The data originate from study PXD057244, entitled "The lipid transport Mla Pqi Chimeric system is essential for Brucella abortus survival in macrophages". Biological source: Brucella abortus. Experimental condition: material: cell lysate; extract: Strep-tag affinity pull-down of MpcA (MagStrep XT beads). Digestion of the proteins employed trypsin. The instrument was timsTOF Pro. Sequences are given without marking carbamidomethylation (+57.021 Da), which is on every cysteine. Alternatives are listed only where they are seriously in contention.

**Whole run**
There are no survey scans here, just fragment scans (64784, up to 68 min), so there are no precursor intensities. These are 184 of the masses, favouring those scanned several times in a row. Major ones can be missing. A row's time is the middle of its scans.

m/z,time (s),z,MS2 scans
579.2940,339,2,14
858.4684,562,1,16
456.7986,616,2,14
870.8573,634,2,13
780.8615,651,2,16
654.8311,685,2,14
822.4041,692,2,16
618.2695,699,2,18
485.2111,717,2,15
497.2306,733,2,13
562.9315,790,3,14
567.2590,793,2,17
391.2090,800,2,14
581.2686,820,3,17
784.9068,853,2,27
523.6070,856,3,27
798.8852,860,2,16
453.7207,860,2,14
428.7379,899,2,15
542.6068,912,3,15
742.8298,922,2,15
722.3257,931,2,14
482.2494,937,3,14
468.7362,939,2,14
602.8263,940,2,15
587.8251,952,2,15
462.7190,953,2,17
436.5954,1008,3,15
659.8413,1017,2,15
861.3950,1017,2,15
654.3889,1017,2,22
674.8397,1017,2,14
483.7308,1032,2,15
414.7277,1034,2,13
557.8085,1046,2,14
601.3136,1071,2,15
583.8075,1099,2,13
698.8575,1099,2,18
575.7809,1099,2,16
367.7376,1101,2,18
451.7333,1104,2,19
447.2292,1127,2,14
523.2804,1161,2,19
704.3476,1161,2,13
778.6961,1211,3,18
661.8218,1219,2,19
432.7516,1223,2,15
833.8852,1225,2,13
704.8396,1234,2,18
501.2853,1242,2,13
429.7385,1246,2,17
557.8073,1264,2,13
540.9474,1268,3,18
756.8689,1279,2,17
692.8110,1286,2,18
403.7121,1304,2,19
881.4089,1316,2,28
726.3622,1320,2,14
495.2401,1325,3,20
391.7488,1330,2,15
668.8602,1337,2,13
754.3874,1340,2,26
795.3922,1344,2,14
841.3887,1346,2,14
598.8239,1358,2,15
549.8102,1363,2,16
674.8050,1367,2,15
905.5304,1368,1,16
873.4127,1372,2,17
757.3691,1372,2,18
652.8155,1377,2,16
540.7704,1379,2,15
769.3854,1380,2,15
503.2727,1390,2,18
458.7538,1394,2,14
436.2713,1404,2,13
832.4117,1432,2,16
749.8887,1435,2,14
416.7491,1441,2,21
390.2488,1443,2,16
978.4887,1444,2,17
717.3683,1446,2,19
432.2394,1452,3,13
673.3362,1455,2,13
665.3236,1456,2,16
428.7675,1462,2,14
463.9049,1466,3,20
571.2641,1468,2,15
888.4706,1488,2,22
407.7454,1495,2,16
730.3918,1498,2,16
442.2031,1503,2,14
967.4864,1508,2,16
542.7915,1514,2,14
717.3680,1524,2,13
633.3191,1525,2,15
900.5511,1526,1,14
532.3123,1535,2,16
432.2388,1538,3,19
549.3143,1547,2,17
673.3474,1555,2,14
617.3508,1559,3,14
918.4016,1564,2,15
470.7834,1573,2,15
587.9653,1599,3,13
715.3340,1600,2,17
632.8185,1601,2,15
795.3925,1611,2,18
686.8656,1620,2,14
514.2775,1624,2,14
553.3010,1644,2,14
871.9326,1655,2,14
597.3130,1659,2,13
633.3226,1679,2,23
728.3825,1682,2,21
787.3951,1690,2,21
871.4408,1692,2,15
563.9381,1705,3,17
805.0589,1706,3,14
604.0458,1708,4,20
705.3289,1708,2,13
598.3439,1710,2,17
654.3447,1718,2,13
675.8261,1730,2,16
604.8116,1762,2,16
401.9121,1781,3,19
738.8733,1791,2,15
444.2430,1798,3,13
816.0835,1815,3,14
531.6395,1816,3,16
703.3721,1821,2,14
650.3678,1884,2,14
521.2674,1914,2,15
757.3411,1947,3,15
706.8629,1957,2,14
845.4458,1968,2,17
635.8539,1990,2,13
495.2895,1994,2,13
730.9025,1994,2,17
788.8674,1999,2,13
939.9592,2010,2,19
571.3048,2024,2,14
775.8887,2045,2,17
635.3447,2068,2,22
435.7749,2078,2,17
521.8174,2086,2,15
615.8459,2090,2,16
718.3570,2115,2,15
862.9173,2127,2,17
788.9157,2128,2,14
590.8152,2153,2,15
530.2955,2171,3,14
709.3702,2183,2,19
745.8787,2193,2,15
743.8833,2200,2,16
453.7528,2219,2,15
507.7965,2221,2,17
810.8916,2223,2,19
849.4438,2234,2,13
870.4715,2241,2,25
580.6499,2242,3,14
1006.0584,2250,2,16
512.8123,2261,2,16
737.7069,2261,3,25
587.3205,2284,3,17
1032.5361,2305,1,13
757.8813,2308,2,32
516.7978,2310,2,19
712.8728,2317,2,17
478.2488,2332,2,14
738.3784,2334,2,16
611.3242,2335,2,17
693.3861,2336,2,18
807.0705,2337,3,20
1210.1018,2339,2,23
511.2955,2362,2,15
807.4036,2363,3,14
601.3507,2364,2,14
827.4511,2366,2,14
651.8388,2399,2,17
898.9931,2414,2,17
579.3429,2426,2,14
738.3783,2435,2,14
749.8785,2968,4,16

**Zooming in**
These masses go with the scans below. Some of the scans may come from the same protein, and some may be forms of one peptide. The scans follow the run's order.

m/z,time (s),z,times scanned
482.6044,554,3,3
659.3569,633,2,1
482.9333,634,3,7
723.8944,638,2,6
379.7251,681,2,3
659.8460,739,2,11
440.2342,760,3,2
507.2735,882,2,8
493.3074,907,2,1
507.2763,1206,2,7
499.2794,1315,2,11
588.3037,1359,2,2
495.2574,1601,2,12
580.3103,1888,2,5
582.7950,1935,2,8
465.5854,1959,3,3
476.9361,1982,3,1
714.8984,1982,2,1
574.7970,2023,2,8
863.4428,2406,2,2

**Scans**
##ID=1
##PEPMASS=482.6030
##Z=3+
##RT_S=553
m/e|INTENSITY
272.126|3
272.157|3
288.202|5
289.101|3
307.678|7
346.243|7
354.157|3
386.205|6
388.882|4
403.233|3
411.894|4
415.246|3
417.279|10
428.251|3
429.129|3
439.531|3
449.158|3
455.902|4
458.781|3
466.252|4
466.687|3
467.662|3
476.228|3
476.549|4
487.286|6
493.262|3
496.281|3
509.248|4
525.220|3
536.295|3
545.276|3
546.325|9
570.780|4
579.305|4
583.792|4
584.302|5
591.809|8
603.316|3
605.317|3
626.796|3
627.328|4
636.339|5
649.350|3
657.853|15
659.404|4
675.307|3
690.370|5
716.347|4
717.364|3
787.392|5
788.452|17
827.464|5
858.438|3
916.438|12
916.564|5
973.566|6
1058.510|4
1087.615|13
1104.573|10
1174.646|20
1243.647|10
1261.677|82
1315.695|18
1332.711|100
Interpretation: IASSNGKEIEAAKK 99%
Assigned peaks: 272.126 EAA internal; 272.157 b3+; 346.243 y3+; 417.279 y4+; 428.251 GKEI internal; 458.781 y8++; 487.286 y9++; 546.325 y5+; 579.305 y11-NH3++; 657.853 y13-H2O++; 659.404 y6+; 787.392 b8+; 788.452 y7+; 916.564 y8+; 973.566 y9+; 1087.615 y10+; 1174.646 y11+; 1243.647 y12-H2O+; 1261.677 y12+; 1315.695 y13-NH3+; 1332.711 y13+

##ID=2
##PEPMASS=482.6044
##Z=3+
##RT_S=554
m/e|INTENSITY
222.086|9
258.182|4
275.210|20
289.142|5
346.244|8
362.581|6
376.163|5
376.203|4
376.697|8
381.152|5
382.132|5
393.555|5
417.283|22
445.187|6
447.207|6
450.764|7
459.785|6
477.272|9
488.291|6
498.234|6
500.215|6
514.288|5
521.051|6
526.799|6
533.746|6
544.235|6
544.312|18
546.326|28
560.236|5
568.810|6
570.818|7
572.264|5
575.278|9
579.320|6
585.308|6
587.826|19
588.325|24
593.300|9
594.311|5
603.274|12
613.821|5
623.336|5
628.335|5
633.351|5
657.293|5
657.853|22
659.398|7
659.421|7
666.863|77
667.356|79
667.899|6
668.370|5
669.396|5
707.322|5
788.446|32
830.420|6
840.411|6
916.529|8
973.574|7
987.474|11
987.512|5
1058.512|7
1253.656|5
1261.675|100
Same precursor as scan 1 and at about the same time. Recurring here: that scan's y3+, y4+, y5+, y6+, y7+, y9+ and y12+.
Interpretation: IASSNGKEIEAAKK 99%
Assigned peaks: 258.182 y2-NH3+; 275.210 y2+; 346.244 y3+; 417.283 y4+; 544.312 y10++; 546.326 y5+; 579.320 y11-NH3++; 587.826 y11++; 588.325 y11++ 13C; 657.853 y13-H2O++; 659.398 y6+; 666.863 y13++; 788.446 y7+; 973.574 y9+; 1261.675 y12+

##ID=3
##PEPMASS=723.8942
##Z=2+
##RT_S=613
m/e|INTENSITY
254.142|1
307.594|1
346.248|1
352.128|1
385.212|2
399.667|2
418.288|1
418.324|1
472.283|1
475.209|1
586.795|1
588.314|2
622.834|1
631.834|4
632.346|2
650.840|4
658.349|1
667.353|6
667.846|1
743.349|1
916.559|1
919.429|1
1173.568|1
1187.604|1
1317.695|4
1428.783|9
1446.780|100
Against scan 2, this peptide measures about 0.98 Da heavier. The peaks in common include that scan's y3+. Moved by the same mass, divided by the ion's charge: scan 2's y11++ to 588.314, y13++ to 667.353.
Interpretation: IASSN[+0.9840]GKEIEAAKK 70%; else anything else 30%
Assigned peaks: 346.248 y3+; 586.795 b12++; 588.314 y11++; 622.834 y12-H2O++; 631.834 y12++; 650.840 b13++; 658.349 y13-H2O++; 667.353 y13++; 916.559 y8+; 1446.780 p+

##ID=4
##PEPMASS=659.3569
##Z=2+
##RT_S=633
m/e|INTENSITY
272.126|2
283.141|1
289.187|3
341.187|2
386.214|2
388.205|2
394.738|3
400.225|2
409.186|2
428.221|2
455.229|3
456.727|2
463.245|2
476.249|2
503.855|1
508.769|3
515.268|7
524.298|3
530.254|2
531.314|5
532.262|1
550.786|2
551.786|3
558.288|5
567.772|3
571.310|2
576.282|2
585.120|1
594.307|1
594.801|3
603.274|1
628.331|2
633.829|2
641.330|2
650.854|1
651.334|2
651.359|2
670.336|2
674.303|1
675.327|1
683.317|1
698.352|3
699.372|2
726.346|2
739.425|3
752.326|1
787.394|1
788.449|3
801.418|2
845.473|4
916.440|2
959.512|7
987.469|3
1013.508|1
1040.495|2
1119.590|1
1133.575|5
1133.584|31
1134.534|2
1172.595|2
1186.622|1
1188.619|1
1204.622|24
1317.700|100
Against scan 1, the neutral mass is about 128.09 Da lighter. Shared peaks include that scan's b8+. Moved by the same mass: that scan's y4+ to 289.187 (y3+ here), y6+ to 531.314 (y5+ here), y9+ to 845.473 (y8+ here), y10+ to 959.512 (y9+ here), y12+ to 1133.575 (y11+ here).
Interpretation: IASSNGKEIEAAK 99%
Assigned peaks: 272.126 EAA internal; 289.187 y3+; 341.187 b4-H2O+; 386.214 y7-NH3++; 400.225 y4-H2O+; 455.229 b5-H2O+; 515.268 b10++; 530.254 b6+; 531.314 y5+; 550.786 b11++; 558.288 y11-H2O++; 594.307 y12-NH3++; 641.330 b7-NH3+; 650.854 p-NH3++; 651.359 p-NH3++ 13C; 787.394 b8+; 788.449 y7+; 845.473 y8+; 959.512 y9+; 1133.575 y11+; 1186.622 y12-H2O+; 1204.622 y12+; 1317.700 p+

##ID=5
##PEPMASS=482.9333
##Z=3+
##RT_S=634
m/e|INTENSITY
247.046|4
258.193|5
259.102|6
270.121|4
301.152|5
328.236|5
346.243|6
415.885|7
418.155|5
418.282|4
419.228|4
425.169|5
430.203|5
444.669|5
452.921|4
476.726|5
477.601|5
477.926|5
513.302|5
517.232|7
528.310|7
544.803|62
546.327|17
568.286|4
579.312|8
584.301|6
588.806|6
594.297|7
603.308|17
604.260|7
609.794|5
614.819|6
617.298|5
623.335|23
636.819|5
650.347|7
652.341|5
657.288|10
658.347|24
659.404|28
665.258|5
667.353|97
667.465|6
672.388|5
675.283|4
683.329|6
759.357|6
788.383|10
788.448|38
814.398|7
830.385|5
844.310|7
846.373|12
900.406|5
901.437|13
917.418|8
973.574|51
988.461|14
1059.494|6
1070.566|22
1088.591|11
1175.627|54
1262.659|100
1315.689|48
Against scan 2, the neutral mass is about 0.99 Da heavier. Shared peaks include scan 2's y3+, y5+, y6+, y7+ and y9+. Shifted by that mass, divided by the ion's charge: scan 2's y10++ to 544.803, y12+ to 1262.659, y13++ to 667.353.
Interpretation: IASSN[+0.9840]GKEIEAAKK 98%
Assigned peaks: 301.152 N[+0.9840]GK internal; 328.236 y3-H2O+; 346.243 y3+; 528.310 y5-H2O+; 544.803 y10++; 546.327 y5+; 579.312 y11-H2O++; 658.347 y13-H2O++; 659.404 y6+; 667.353 y13++; 788.383 b8+; 788.448 y7+; 973.574 y9+; 1070.566 y10-H2O+; 1088.591 y10+; 1175.627 y11+; 1262.659 y12+; 1315.689 y13-H2O+

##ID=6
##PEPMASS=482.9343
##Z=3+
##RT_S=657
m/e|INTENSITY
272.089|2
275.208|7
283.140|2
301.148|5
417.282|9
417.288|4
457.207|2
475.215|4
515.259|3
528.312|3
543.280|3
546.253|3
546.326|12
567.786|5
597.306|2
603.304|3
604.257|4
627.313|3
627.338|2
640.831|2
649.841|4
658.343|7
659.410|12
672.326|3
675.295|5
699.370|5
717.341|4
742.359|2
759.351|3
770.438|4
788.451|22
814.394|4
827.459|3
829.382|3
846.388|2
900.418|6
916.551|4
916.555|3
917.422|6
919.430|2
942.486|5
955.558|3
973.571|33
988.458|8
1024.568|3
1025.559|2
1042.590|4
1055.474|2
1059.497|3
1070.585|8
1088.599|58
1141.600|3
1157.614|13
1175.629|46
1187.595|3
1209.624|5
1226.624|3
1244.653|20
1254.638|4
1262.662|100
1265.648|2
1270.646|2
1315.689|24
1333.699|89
Same precursor as scan 5 and at about the same time. Recurring here: that scan's y5+, y6+, y7+, y9+, y10+, y11+ and y12+.
Interpretation: IASSN[+0.9840]GKEIEAAKK 95%
Assigned peaks: 275.208 y2+; 417.282 y4+; 528.312 y5-H2O+; 546.326 y5+; 658.343 y13-H2O++; 659.410 y6+; 770.438 y7-H2O+; 788.451 y7+; 916.551 y8+; 955.558 y9-H2O+; 973.571 y9+; 1070.585 y10-H2O+; 1088.599 y10+; 1157.614 y11-H2O+; 1175.629 y11+; 1244.653 y12-H2O+; 1262.662 y12+; 1315.689 y13-H2O+; 1333.699 y13+

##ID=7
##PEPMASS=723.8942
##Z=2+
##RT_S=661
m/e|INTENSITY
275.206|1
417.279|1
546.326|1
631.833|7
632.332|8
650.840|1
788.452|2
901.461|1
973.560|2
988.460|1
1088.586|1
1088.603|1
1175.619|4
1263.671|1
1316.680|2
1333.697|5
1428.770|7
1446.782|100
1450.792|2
The same neutral mass as scan 5, in a different charge state and at about the same time. The peaks in common include that scan's y5+, y7+, y9+, y10+ and y11+.
Interpretation: IASSN[+0.9840]GKEIEAAKK 98%
Assigned peaks: 275.206 y2+; 417.279 y4+; 546.326 y5+; 631.833 y12++; 632.332 y12++ 13C; 650.840 b13++; 788.452 y7+; 901.461 b9+; 973.560 y9+; 1088.603 y10+; 1175.619 y11+; 1316.680 y13-NH3+; 1333.697 y13+; 1446.782 p+

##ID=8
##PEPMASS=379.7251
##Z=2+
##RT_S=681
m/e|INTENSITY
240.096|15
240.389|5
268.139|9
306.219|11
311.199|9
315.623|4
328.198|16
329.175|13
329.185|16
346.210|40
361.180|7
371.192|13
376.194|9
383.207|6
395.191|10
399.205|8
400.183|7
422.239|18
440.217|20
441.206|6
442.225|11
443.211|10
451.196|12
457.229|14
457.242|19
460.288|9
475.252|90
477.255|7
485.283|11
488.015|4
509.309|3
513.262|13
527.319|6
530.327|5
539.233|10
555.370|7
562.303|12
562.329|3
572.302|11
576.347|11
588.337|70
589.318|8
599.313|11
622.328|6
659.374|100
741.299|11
Interpretation: VALEQAK 98%
Assigned peaks: 328.198 y3-H2O+; 329.185 y3-NH3+; 346.210 y3+; 371.192 LEQ internal; 457.242 y4-H2O+; 475.252 y4+; 588.337 y5+; 659.374 y6+

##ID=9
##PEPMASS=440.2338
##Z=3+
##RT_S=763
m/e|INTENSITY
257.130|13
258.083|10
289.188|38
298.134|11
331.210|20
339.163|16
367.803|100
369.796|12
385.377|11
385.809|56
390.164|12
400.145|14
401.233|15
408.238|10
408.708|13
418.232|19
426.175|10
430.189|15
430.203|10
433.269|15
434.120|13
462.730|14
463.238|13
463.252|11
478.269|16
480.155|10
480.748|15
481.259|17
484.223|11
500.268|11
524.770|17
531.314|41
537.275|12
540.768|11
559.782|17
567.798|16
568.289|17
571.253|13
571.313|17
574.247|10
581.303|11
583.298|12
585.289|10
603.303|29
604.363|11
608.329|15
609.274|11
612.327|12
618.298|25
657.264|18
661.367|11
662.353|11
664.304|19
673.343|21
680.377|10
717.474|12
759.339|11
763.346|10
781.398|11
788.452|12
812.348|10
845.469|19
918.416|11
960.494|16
Compared with scan 4, the neutral mass is about 0.98 Da heavier. The peaks in common include scan 4's y3+, y5+, y7+ and y8+. Moved by the same mass: scan 4's y9+ to 960.494.
Interpretation: IASSN[+0.9840]GKEIEAAK 98%
Assigned peaks: 289.188 y3+; 418.232 y4+; 480.748 y9++; 531.314 y5+; 603.303 y12++; 788.452 y7+; 845.469 y8+; 960.494 y9+

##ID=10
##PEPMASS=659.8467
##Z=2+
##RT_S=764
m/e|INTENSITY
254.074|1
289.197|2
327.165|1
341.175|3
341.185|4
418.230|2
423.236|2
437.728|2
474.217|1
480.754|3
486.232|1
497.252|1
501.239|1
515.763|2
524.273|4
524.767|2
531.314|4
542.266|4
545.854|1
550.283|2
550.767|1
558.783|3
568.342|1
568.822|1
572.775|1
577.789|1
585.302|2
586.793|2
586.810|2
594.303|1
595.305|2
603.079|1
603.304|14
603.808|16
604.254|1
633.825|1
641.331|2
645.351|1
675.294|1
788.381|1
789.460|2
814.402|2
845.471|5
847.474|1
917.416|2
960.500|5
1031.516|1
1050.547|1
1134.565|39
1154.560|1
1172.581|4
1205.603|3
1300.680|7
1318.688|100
Same neutral mass as scan 9, in a different charge state and at about the same time. Shared peaks include scan 9's y4+, y5+, y8+, y9+, y9++ and y12++.
Interpretation: IASSN[+0.9840]GKEIEAAK 99%
Assigned peaks: 341.185 b4-H2O+; 418.230 y4+; 423.236 y8++; 474.217 b5+; 480.754 y9++; 524.273 y10++; 531.314 y5+; 542.266 b11-H2O++; 558.783 y11-H2O++; 577.789 b12-H2O++; 586.793 b12++; 594.303 y12-H2O++; 603.304 y12++; 603.808 y12++ 13C; 641.331 b7-H2O+; 788.381 b8+; 845.471 y8+; 960.500 y9+; 1134.565 y11+; 1154.560 b12-H2O+; 1172.581 b12+; 1205.603 y12+; 1318.688 p+

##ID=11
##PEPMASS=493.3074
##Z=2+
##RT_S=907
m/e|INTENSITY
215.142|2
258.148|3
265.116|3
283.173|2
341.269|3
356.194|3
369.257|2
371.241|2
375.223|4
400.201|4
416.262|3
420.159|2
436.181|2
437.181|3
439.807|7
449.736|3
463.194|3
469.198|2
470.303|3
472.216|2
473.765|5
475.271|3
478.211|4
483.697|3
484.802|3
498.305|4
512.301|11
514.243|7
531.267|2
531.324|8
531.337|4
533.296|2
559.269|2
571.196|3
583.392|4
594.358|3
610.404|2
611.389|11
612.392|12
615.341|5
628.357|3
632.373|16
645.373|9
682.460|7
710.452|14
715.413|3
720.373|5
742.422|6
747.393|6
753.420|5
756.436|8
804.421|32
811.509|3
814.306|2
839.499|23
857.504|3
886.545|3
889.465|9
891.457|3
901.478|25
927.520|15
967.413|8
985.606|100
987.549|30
Interpretation: VIREIVEK 99%
Assigned peaks: 258.148 y2-H2O+; 341.269 a3+; 369.257 b3+; 375.223 y3+; 470.303 y4-H2O+; 484.802 p-NH3++; 498.305 b4+; 583.392 a5+; 594.358 b5-NH3+; 611.389 b5+; 682.460 a6+; 710.452 b6+; 756.436 y6-NH3+; 811.509 a7+; 839.499 b7+; 886.545 y7+; 985.606 p+

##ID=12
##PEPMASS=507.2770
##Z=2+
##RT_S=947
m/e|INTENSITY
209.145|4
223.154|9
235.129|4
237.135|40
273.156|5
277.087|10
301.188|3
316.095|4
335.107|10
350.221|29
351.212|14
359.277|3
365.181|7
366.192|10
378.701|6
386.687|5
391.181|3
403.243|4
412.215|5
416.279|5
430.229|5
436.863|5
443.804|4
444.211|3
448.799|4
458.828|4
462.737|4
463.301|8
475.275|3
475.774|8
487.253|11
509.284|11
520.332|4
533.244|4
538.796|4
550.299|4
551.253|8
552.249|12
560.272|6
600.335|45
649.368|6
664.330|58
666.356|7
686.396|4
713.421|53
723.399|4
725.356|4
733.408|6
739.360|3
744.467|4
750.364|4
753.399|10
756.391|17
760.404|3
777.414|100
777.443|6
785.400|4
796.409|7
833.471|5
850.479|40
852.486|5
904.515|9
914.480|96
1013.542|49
Interpretation: VHILGEM[+15.9949]AK 99%
Assigned peaks: 237.135 b2+; 277.087 EM[+15.9949] internal; 301.188 y3-CH4SO+; 350.221 b3+; 365.181 y3+; 430.229 y4-CH4SO+; 463.301 b4+; 475.275 p-CH4SO++; 487.253 y5-CH4SO+; 520.332 b5+; 533.244 y5-H2O+; 551.253 y5+; 600.335 y6-CH4SO+; 649.368 b6+; 664.330 y6+; 713.421 y7-CH4SO+; 760.404 y7-NH3+; 777.414 y7+; 796.409 b7+; 850.479 y8-CH4SO+; 914.480 y8+; 1013.542 p+

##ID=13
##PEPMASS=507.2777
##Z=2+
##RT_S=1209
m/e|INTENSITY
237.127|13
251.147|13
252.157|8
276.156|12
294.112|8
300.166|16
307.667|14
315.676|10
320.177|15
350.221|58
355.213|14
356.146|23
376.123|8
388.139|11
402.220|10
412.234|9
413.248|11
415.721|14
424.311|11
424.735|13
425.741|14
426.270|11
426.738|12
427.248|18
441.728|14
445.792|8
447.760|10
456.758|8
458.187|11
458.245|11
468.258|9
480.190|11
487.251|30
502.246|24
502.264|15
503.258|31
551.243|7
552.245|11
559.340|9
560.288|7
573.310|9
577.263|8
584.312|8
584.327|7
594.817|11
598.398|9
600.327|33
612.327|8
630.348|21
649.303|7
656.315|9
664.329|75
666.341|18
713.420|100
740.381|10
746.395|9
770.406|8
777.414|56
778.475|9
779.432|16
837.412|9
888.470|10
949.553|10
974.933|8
The same precursor as scan 12, but 4 min later. Recurring here: scan 12's b3+, y5+, y6+ and y7+.
Interpretation: VHILGEM[+15.9949]AK 90%
Assigned peaks: 350.221 b3+; 487.251 y5-CH4SO+; 551.243 y5+; 664.329 y6+; 713.420 y7-CH4SO+; 777.414 y7+

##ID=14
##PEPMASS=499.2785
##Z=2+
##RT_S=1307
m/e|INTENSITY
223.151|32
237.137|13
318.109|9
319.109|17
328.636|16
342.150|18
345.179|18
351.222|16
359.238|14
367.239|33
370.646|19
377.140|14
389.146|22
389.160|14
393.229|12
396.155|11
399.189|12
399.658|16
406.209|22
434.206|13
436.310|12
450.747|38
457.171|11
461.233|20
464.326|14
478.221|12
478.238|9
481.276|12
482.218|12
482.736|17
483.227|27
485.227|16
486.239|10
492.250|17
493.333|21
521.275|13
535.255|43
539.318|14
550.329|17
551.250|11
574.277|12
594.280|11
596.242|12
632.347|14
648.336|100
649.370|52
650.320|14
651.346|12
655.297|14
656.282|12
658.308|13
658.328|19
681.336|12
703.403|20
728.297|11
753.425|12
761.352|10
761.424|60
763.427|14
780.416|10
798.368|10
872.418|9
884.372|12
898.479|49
Compared with scan 12, this peptide measures about 16.00 Da lighter. The peaks in common include scan 12's b2+ and b6+. Shifted by that mass: scan 12's b7+ to 780.416, y5+ to 535.255, y6+ to 648.336, y7+ to 761.424, y8+ to 898.479.
Interpretation: VHILGEMAK 99%
Assigned peaks: 223.151 b4-H2O++; 237.137 b2+; 478.238 y4+; 535.255 y5+; 648.336 y6+; 649.370 b6+; 761.424 y7+; 780.416 b7+; 898.479 y8+

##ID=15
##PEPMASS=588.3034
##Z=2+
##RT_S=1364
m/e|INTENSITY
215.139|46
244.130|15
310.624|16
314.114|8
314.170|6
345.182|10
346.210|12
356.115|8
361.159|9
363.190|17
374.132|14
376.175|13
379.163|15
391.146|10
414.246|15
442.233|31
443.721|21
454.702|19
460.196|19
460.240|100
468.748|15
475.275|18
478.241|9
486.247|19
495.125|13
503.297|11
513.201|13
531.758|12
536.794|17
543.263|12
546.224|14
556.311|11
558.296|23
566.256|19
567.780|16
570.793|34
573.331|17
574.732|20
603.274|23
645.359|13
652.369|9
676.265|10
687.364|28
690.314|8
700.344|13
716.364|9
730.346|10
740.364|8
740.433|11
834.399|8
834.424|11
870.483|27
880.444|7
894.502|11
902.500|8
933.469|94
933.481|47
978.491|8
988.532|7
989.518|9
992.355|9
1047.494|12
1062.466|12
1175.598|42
Interpretation: IEVM[+15.9949]NIPTDK 99%
Assigned peaks: 215.139 a2+; 244.130 y2-H2O+; 345.182 y3-H2O+; 363.190 y3+; 442.233 y4-H2O+; 460.240 y4+; 531.758 y9++; 573.331 y5+; 603.274 b5+; 652.369 b6-CH4SO+; 687.364 y6+; 716.364 b6+; 834.399 y7+; 933.469 y8+; 1175.598 p+

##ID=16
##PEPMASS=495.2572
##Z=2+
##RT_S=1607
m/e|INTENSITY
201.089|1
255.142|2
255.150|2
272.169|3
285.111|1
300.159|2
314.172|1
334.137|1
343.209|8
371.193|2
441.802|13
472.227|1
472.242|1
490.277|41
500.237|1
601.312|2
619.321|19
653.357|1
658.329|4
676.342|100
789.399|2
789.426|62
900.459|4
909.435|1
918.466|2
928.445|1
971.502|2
Interpretation: AELGEFAPR 99%
Assigned peaks: 201.089 b2+; 255.142 y2-NH3+; 272.169 y2+; 314.172 b3+; 334.137 GEF internal; 343.209 y3+; 371.193 b4+; 472.242 a5+; 490.277 y4+; 500.237 b5+; 601.312 y5-H2O+; 619.321 y5+; 658.329 y6-H2O+; 676.342 y6+; 789.426 y7+; 900.459 y8-H2O+; 918.466 y8+

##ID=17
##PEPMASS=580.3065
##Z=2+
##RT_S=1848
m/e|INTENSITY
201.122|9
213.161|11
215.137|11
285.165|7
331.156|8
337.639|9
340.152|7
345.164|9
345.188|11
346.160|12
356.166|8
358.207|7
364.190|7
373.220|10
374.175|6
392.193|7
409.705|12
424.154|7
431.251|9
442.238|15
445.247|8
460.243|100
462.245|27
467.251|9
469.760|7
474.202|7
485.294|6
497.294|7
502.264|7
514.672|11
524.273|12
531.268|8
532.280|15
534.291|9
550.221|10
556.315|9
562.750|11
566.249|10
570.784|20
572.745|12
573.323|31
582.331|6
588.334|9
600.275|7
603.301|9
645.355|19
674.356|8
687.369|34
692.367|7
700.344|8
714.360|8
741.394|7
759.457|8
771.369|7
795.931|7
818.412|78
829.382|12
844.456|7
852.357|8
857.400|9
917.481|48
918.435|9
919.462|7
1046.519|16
Relative to scan 15, this peptide measures about 15.99 Da lighter. Recurring here: that scan's y4+, y5+ and y6+. Moved by the same mass: that scan's y7+ to 818.412, y8+ to 917.481.
Interpretation: IEVMNIPTDK 99%
Assigned peaks: 215.137 a2+; 346.160 y3-NH3+; 409.705 y7++; 442.238 y4-H2O+; 460.243 y4+; 474.202 EVMN internal; 573.323 y5+; 687.369 y6+; 818.412 y7+; 917.481 y8+; 1046.519 y9+

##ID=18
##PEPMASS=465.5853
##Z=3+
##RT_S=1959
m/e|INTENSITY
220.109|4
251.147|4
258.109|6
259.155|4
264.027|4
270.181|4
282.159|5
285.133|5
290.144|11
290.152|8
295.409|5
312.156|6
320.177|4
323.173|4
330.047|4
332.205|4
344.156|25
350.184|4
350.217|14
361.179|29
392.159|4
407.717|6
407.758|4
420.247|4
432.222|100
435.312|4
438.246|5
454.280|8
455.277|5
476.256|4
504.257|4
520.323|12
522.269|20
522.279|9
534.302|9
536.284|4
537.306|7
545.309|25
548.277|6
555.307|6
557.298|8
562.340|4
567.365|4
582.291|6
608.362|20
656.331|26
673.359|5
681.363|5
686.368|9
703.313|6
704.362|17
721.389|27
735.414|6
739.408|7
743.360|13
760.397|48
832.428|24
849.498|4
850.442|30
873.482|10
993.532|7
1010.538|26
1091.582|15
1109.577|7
Interpretation: DGLVHISQLAADR 99%
Assigned peaks: 258.109 AAD internal; 270.181 GLV internal; 290.144 y2+; 344.156 y3-NH3+; 350.217 LVH internal; 361.179 y3+; 432.222 y4+; 504.257 b5-H2O+; 522.269 b5+; 545.309 y5+; 555.307 y10++; 656.331 y6-NH3+; 673.359 y6+; 704.362 b7-H2O+; 743.360 y7-NH3+; 760.397 y7+; 832.428 b8-H2O+; 850.442 b8+; 873.482 y8+; 1010.538 y9+; 1091.582 y10-H2O+

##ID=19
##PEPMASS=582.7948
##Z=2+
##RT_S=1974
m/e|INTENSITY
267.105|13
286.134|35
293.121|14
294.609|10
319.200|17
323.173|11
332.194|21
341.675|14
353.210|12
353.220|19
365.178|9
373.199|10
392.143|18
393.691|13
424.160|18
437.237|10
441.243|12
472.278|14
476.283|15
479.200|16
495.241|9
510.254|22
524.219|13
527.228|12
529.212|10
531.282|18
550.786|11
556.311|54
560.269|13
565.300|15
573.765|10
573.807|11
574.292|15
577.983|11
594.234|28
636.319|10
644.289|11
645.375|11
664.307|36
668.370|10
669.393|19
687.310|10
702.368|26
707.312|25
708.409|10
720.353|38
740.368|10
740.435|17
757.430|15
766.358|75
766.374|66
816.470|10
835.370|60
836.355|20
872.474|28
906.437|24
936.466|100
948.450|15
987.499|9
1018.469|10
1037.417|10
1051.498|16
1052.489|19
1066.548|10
Interpretation: IDGITEEIM[+15.9949]K 99%
Assigned peaks: 286.134 b3+; 766.358 y6+; 936.466 y8+; 987.499 y9-CH4SO+; 1018.469 b9+; 1051.498 y9+
Probably co-isolated: AFLGALDGSCR, charge 2, m/z 583.78; its peaks: 332.194 b3+; 479.200 y4+; 707.312 y6+; 835.370 y8+; 948.450 y9+

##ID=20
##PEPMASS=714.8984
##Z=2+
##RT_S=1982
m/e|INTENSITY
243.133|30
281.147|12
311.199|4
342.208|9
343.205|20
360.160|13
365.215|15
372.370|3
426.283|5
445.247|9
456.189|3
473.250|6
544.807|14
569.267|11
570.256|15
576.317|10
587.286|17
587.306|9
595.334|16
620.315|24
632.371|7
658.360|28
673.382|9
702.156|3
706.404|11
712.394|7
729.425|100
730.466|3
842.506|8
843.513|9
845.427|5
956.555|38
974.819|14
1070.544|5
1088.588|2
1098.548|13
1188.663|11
Relative to scan 17, the neutral mass is about 269.18 Da heavier. Moved by the same mass: that scan's y4+ to 729.425 (y6+ here), y5+ to 842.506 (y7+ here), y6+ to 956.555 (y8+ here).
Interpretation: IEVMNIPTDKIR 99%
Assigned peaks: 243.133 b2+; 342.208 b3+; 360.160 EVM internal; 365.215 y6++; 445.247 a4+; 473.250 b4+; 569.267 b5-H2O+; 570.256 b5-NH3+; 587.286 b5+; 632.371 y5+; 658.360 y11++; 712.394 y6-NH3+; 729.425 y6+; 842.506 y7+; 956.555 y8+

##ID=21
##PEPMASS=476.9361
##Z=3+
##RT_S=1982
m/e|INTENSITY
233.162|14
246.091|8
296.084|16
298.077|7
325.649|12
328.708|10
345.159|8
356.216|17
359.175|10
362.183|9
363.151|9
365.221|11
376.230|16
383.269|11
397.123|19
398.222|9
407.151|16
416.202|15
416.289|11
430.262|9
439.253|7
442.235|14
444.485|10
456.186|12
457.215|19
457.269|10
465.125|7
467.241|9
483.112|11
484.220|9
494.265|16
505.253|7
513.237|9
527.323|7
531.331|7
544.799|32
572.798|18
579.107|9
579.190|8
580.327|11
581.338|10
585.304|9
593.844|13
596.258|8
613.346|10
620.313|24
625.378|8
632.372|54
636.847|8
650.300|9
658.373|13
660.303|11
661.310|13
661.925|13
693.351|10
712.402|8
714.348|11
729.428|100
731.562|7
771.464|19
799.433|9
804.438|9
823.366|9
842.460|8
The same neutral mass as scan 20, in a different charge state and at about the same time. Shared peaks include that scan's y5+, y6+, y6++ and y11++.
Interpretation: IEVMNIPTDKIR 90%
Assigned peaks: 356.216 y6-H2O++; 365.221 y6++; 442.235 PTDK internal; 531.331 y4+; 593.844 y10++; 632.372 y5+; 658.373 y11++; 712.402 y6-NH3+; 729.428 y6+

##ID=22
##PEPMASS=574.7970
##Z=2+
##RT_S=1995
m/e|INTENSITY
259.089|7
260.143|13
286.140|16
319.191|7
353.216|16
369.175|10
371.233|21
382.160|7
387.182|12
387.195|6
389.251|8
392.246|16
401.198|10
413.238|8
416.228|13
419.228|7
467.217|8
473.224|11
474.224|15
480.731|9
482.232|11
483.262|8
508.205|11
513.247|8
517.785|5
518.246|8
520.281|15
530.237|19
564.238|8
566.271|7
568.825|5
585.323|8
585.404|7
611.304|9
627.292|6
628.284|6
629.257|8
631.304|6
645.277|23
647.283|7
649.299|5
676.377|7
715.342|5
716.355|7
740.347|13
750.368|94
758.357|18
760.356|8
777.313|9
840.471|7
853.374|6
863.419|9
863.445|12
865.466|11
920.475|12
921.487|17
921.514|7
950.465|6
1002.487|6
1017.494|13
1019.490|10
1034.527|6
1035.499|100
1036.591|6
Relative to scan 19, the neutral mass is about 16.00 Da lighter. Shared peaks include that scan's b3+. Shifted by that mass: that scan's b9+ to 1002.487, y6+ to 750.368, y8+ to 920.475, y9+ to 1035.499.
Interpretation: IDGITEEIMK 99%
Assigned peaks: 260.143 y2-H2O+; 286.140 b3+; 473.224 ITEE internal; 520.281 y4+; 611.304 b6-H2O+; 631.304 y5-H2O+; 740.347 b7-H2O+; 750.368 y6+; 758.357 b7+; 863.445 y7+; 920.475 y8+; 1002.487 b9+; 1017.494 y9-H2O+; 1035.499 y9+

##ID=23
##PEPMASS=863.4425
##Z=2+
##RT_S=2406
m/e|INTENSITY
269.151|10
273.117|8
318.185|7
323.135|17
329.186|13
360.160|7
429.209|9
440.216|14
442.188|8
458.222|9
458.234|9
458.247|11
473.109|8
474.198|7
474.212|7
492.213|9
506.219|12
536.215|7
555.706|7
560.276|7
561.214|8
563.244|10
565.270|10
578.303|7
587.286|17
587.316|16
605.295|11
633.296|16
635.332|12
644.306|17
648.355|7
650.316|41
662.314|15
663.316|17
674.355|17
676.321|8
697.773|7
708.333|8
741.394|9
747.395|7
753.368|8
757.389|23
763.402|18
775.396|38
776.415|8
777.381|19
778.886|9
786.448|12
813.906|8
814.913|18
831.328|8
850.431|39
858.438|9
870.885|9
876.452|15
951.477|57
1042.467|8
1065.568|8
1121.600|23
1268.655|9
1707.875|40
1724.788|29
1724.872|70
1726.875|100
Interpretation: VAGTEFGITSLQM[+15.9949]DIK 99%
Assigned peaks: 329.186 b4+; 440.216 b5-H2O+; 458.222 b5+; 587.286 b6-H2O+; 605.295 b6+; 633.296 y5-NH3+; 644.306 b7-H2O+; 650.316 y5+; 662.314 b7+; 757.389 b8-H2O+; 763.402 y6+; 775.396 b8+; 813.906 y15++; 850.431 y7+; 858.438 b9-H2O+; 876.452 b9+; 951.477 y8+; 1121.600 y10+; 1268.655 y11+

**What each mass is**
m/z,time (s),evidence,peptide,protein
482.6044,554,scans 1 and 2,IASSNGKEIEAAKK,pnp
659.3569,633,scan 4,IASSNGKEIEAAK,pnp
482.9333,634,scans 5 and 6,IASSN[+0.9840]GKEIEAAKK,pnp
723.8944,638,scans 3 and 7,IASSN[+0.9840]GKEIEAAKK,pnp
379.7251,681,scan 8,VALEQAK,pnp
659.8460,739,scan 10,IASSN[+0.9840]GKEIEAAK,pnp
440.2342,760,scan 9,IASSN[+0.9840]GKEIEAAK,pnp
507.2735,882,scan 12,VHILGEM[+15.9949]AK,pnp
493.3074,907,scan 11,VIREIVEK,pnp
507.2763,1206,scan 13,VHILGEM[+15.9949]AK,pnp
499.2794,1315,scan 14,VHILGEMAK,pnp
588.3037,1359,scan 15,IEVM[+15.9949]NIPTDK,pnp
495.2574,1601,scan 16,AELGEFAPR,pnp
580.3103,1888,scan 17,IEVMNIPTDK,pnp
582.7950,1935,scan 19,IDGITEEIM[+15.9949]K,pnp
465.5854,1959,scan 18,DGLVHISQLAADR,pnp
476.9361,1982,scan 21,IEVMNIPTDKIR,pnp
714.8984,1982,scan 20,IEVMNIPTDKIR,pnp
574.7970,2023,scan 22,IDGITEEIMK,pnp
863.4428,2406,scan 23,VAGTEFGITSLQM[+15.9949]DIK,pnp

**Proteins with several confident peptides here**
- Scans 1, 2, 4, 5, 6, 7, 8, 9, 10, 11, 12, 13, 14, 15, 16, 17, 18, 19, 20, 21, 22 and 23: 11 peptides of Polyribonucleotide nucleotidyltransferase (pnp, Q57A96). These scans cover residues 497-529, 533-541, 548-568, 577-584, 599-612 and 648-660 of its 714 residues. Scan 3 may belong here too.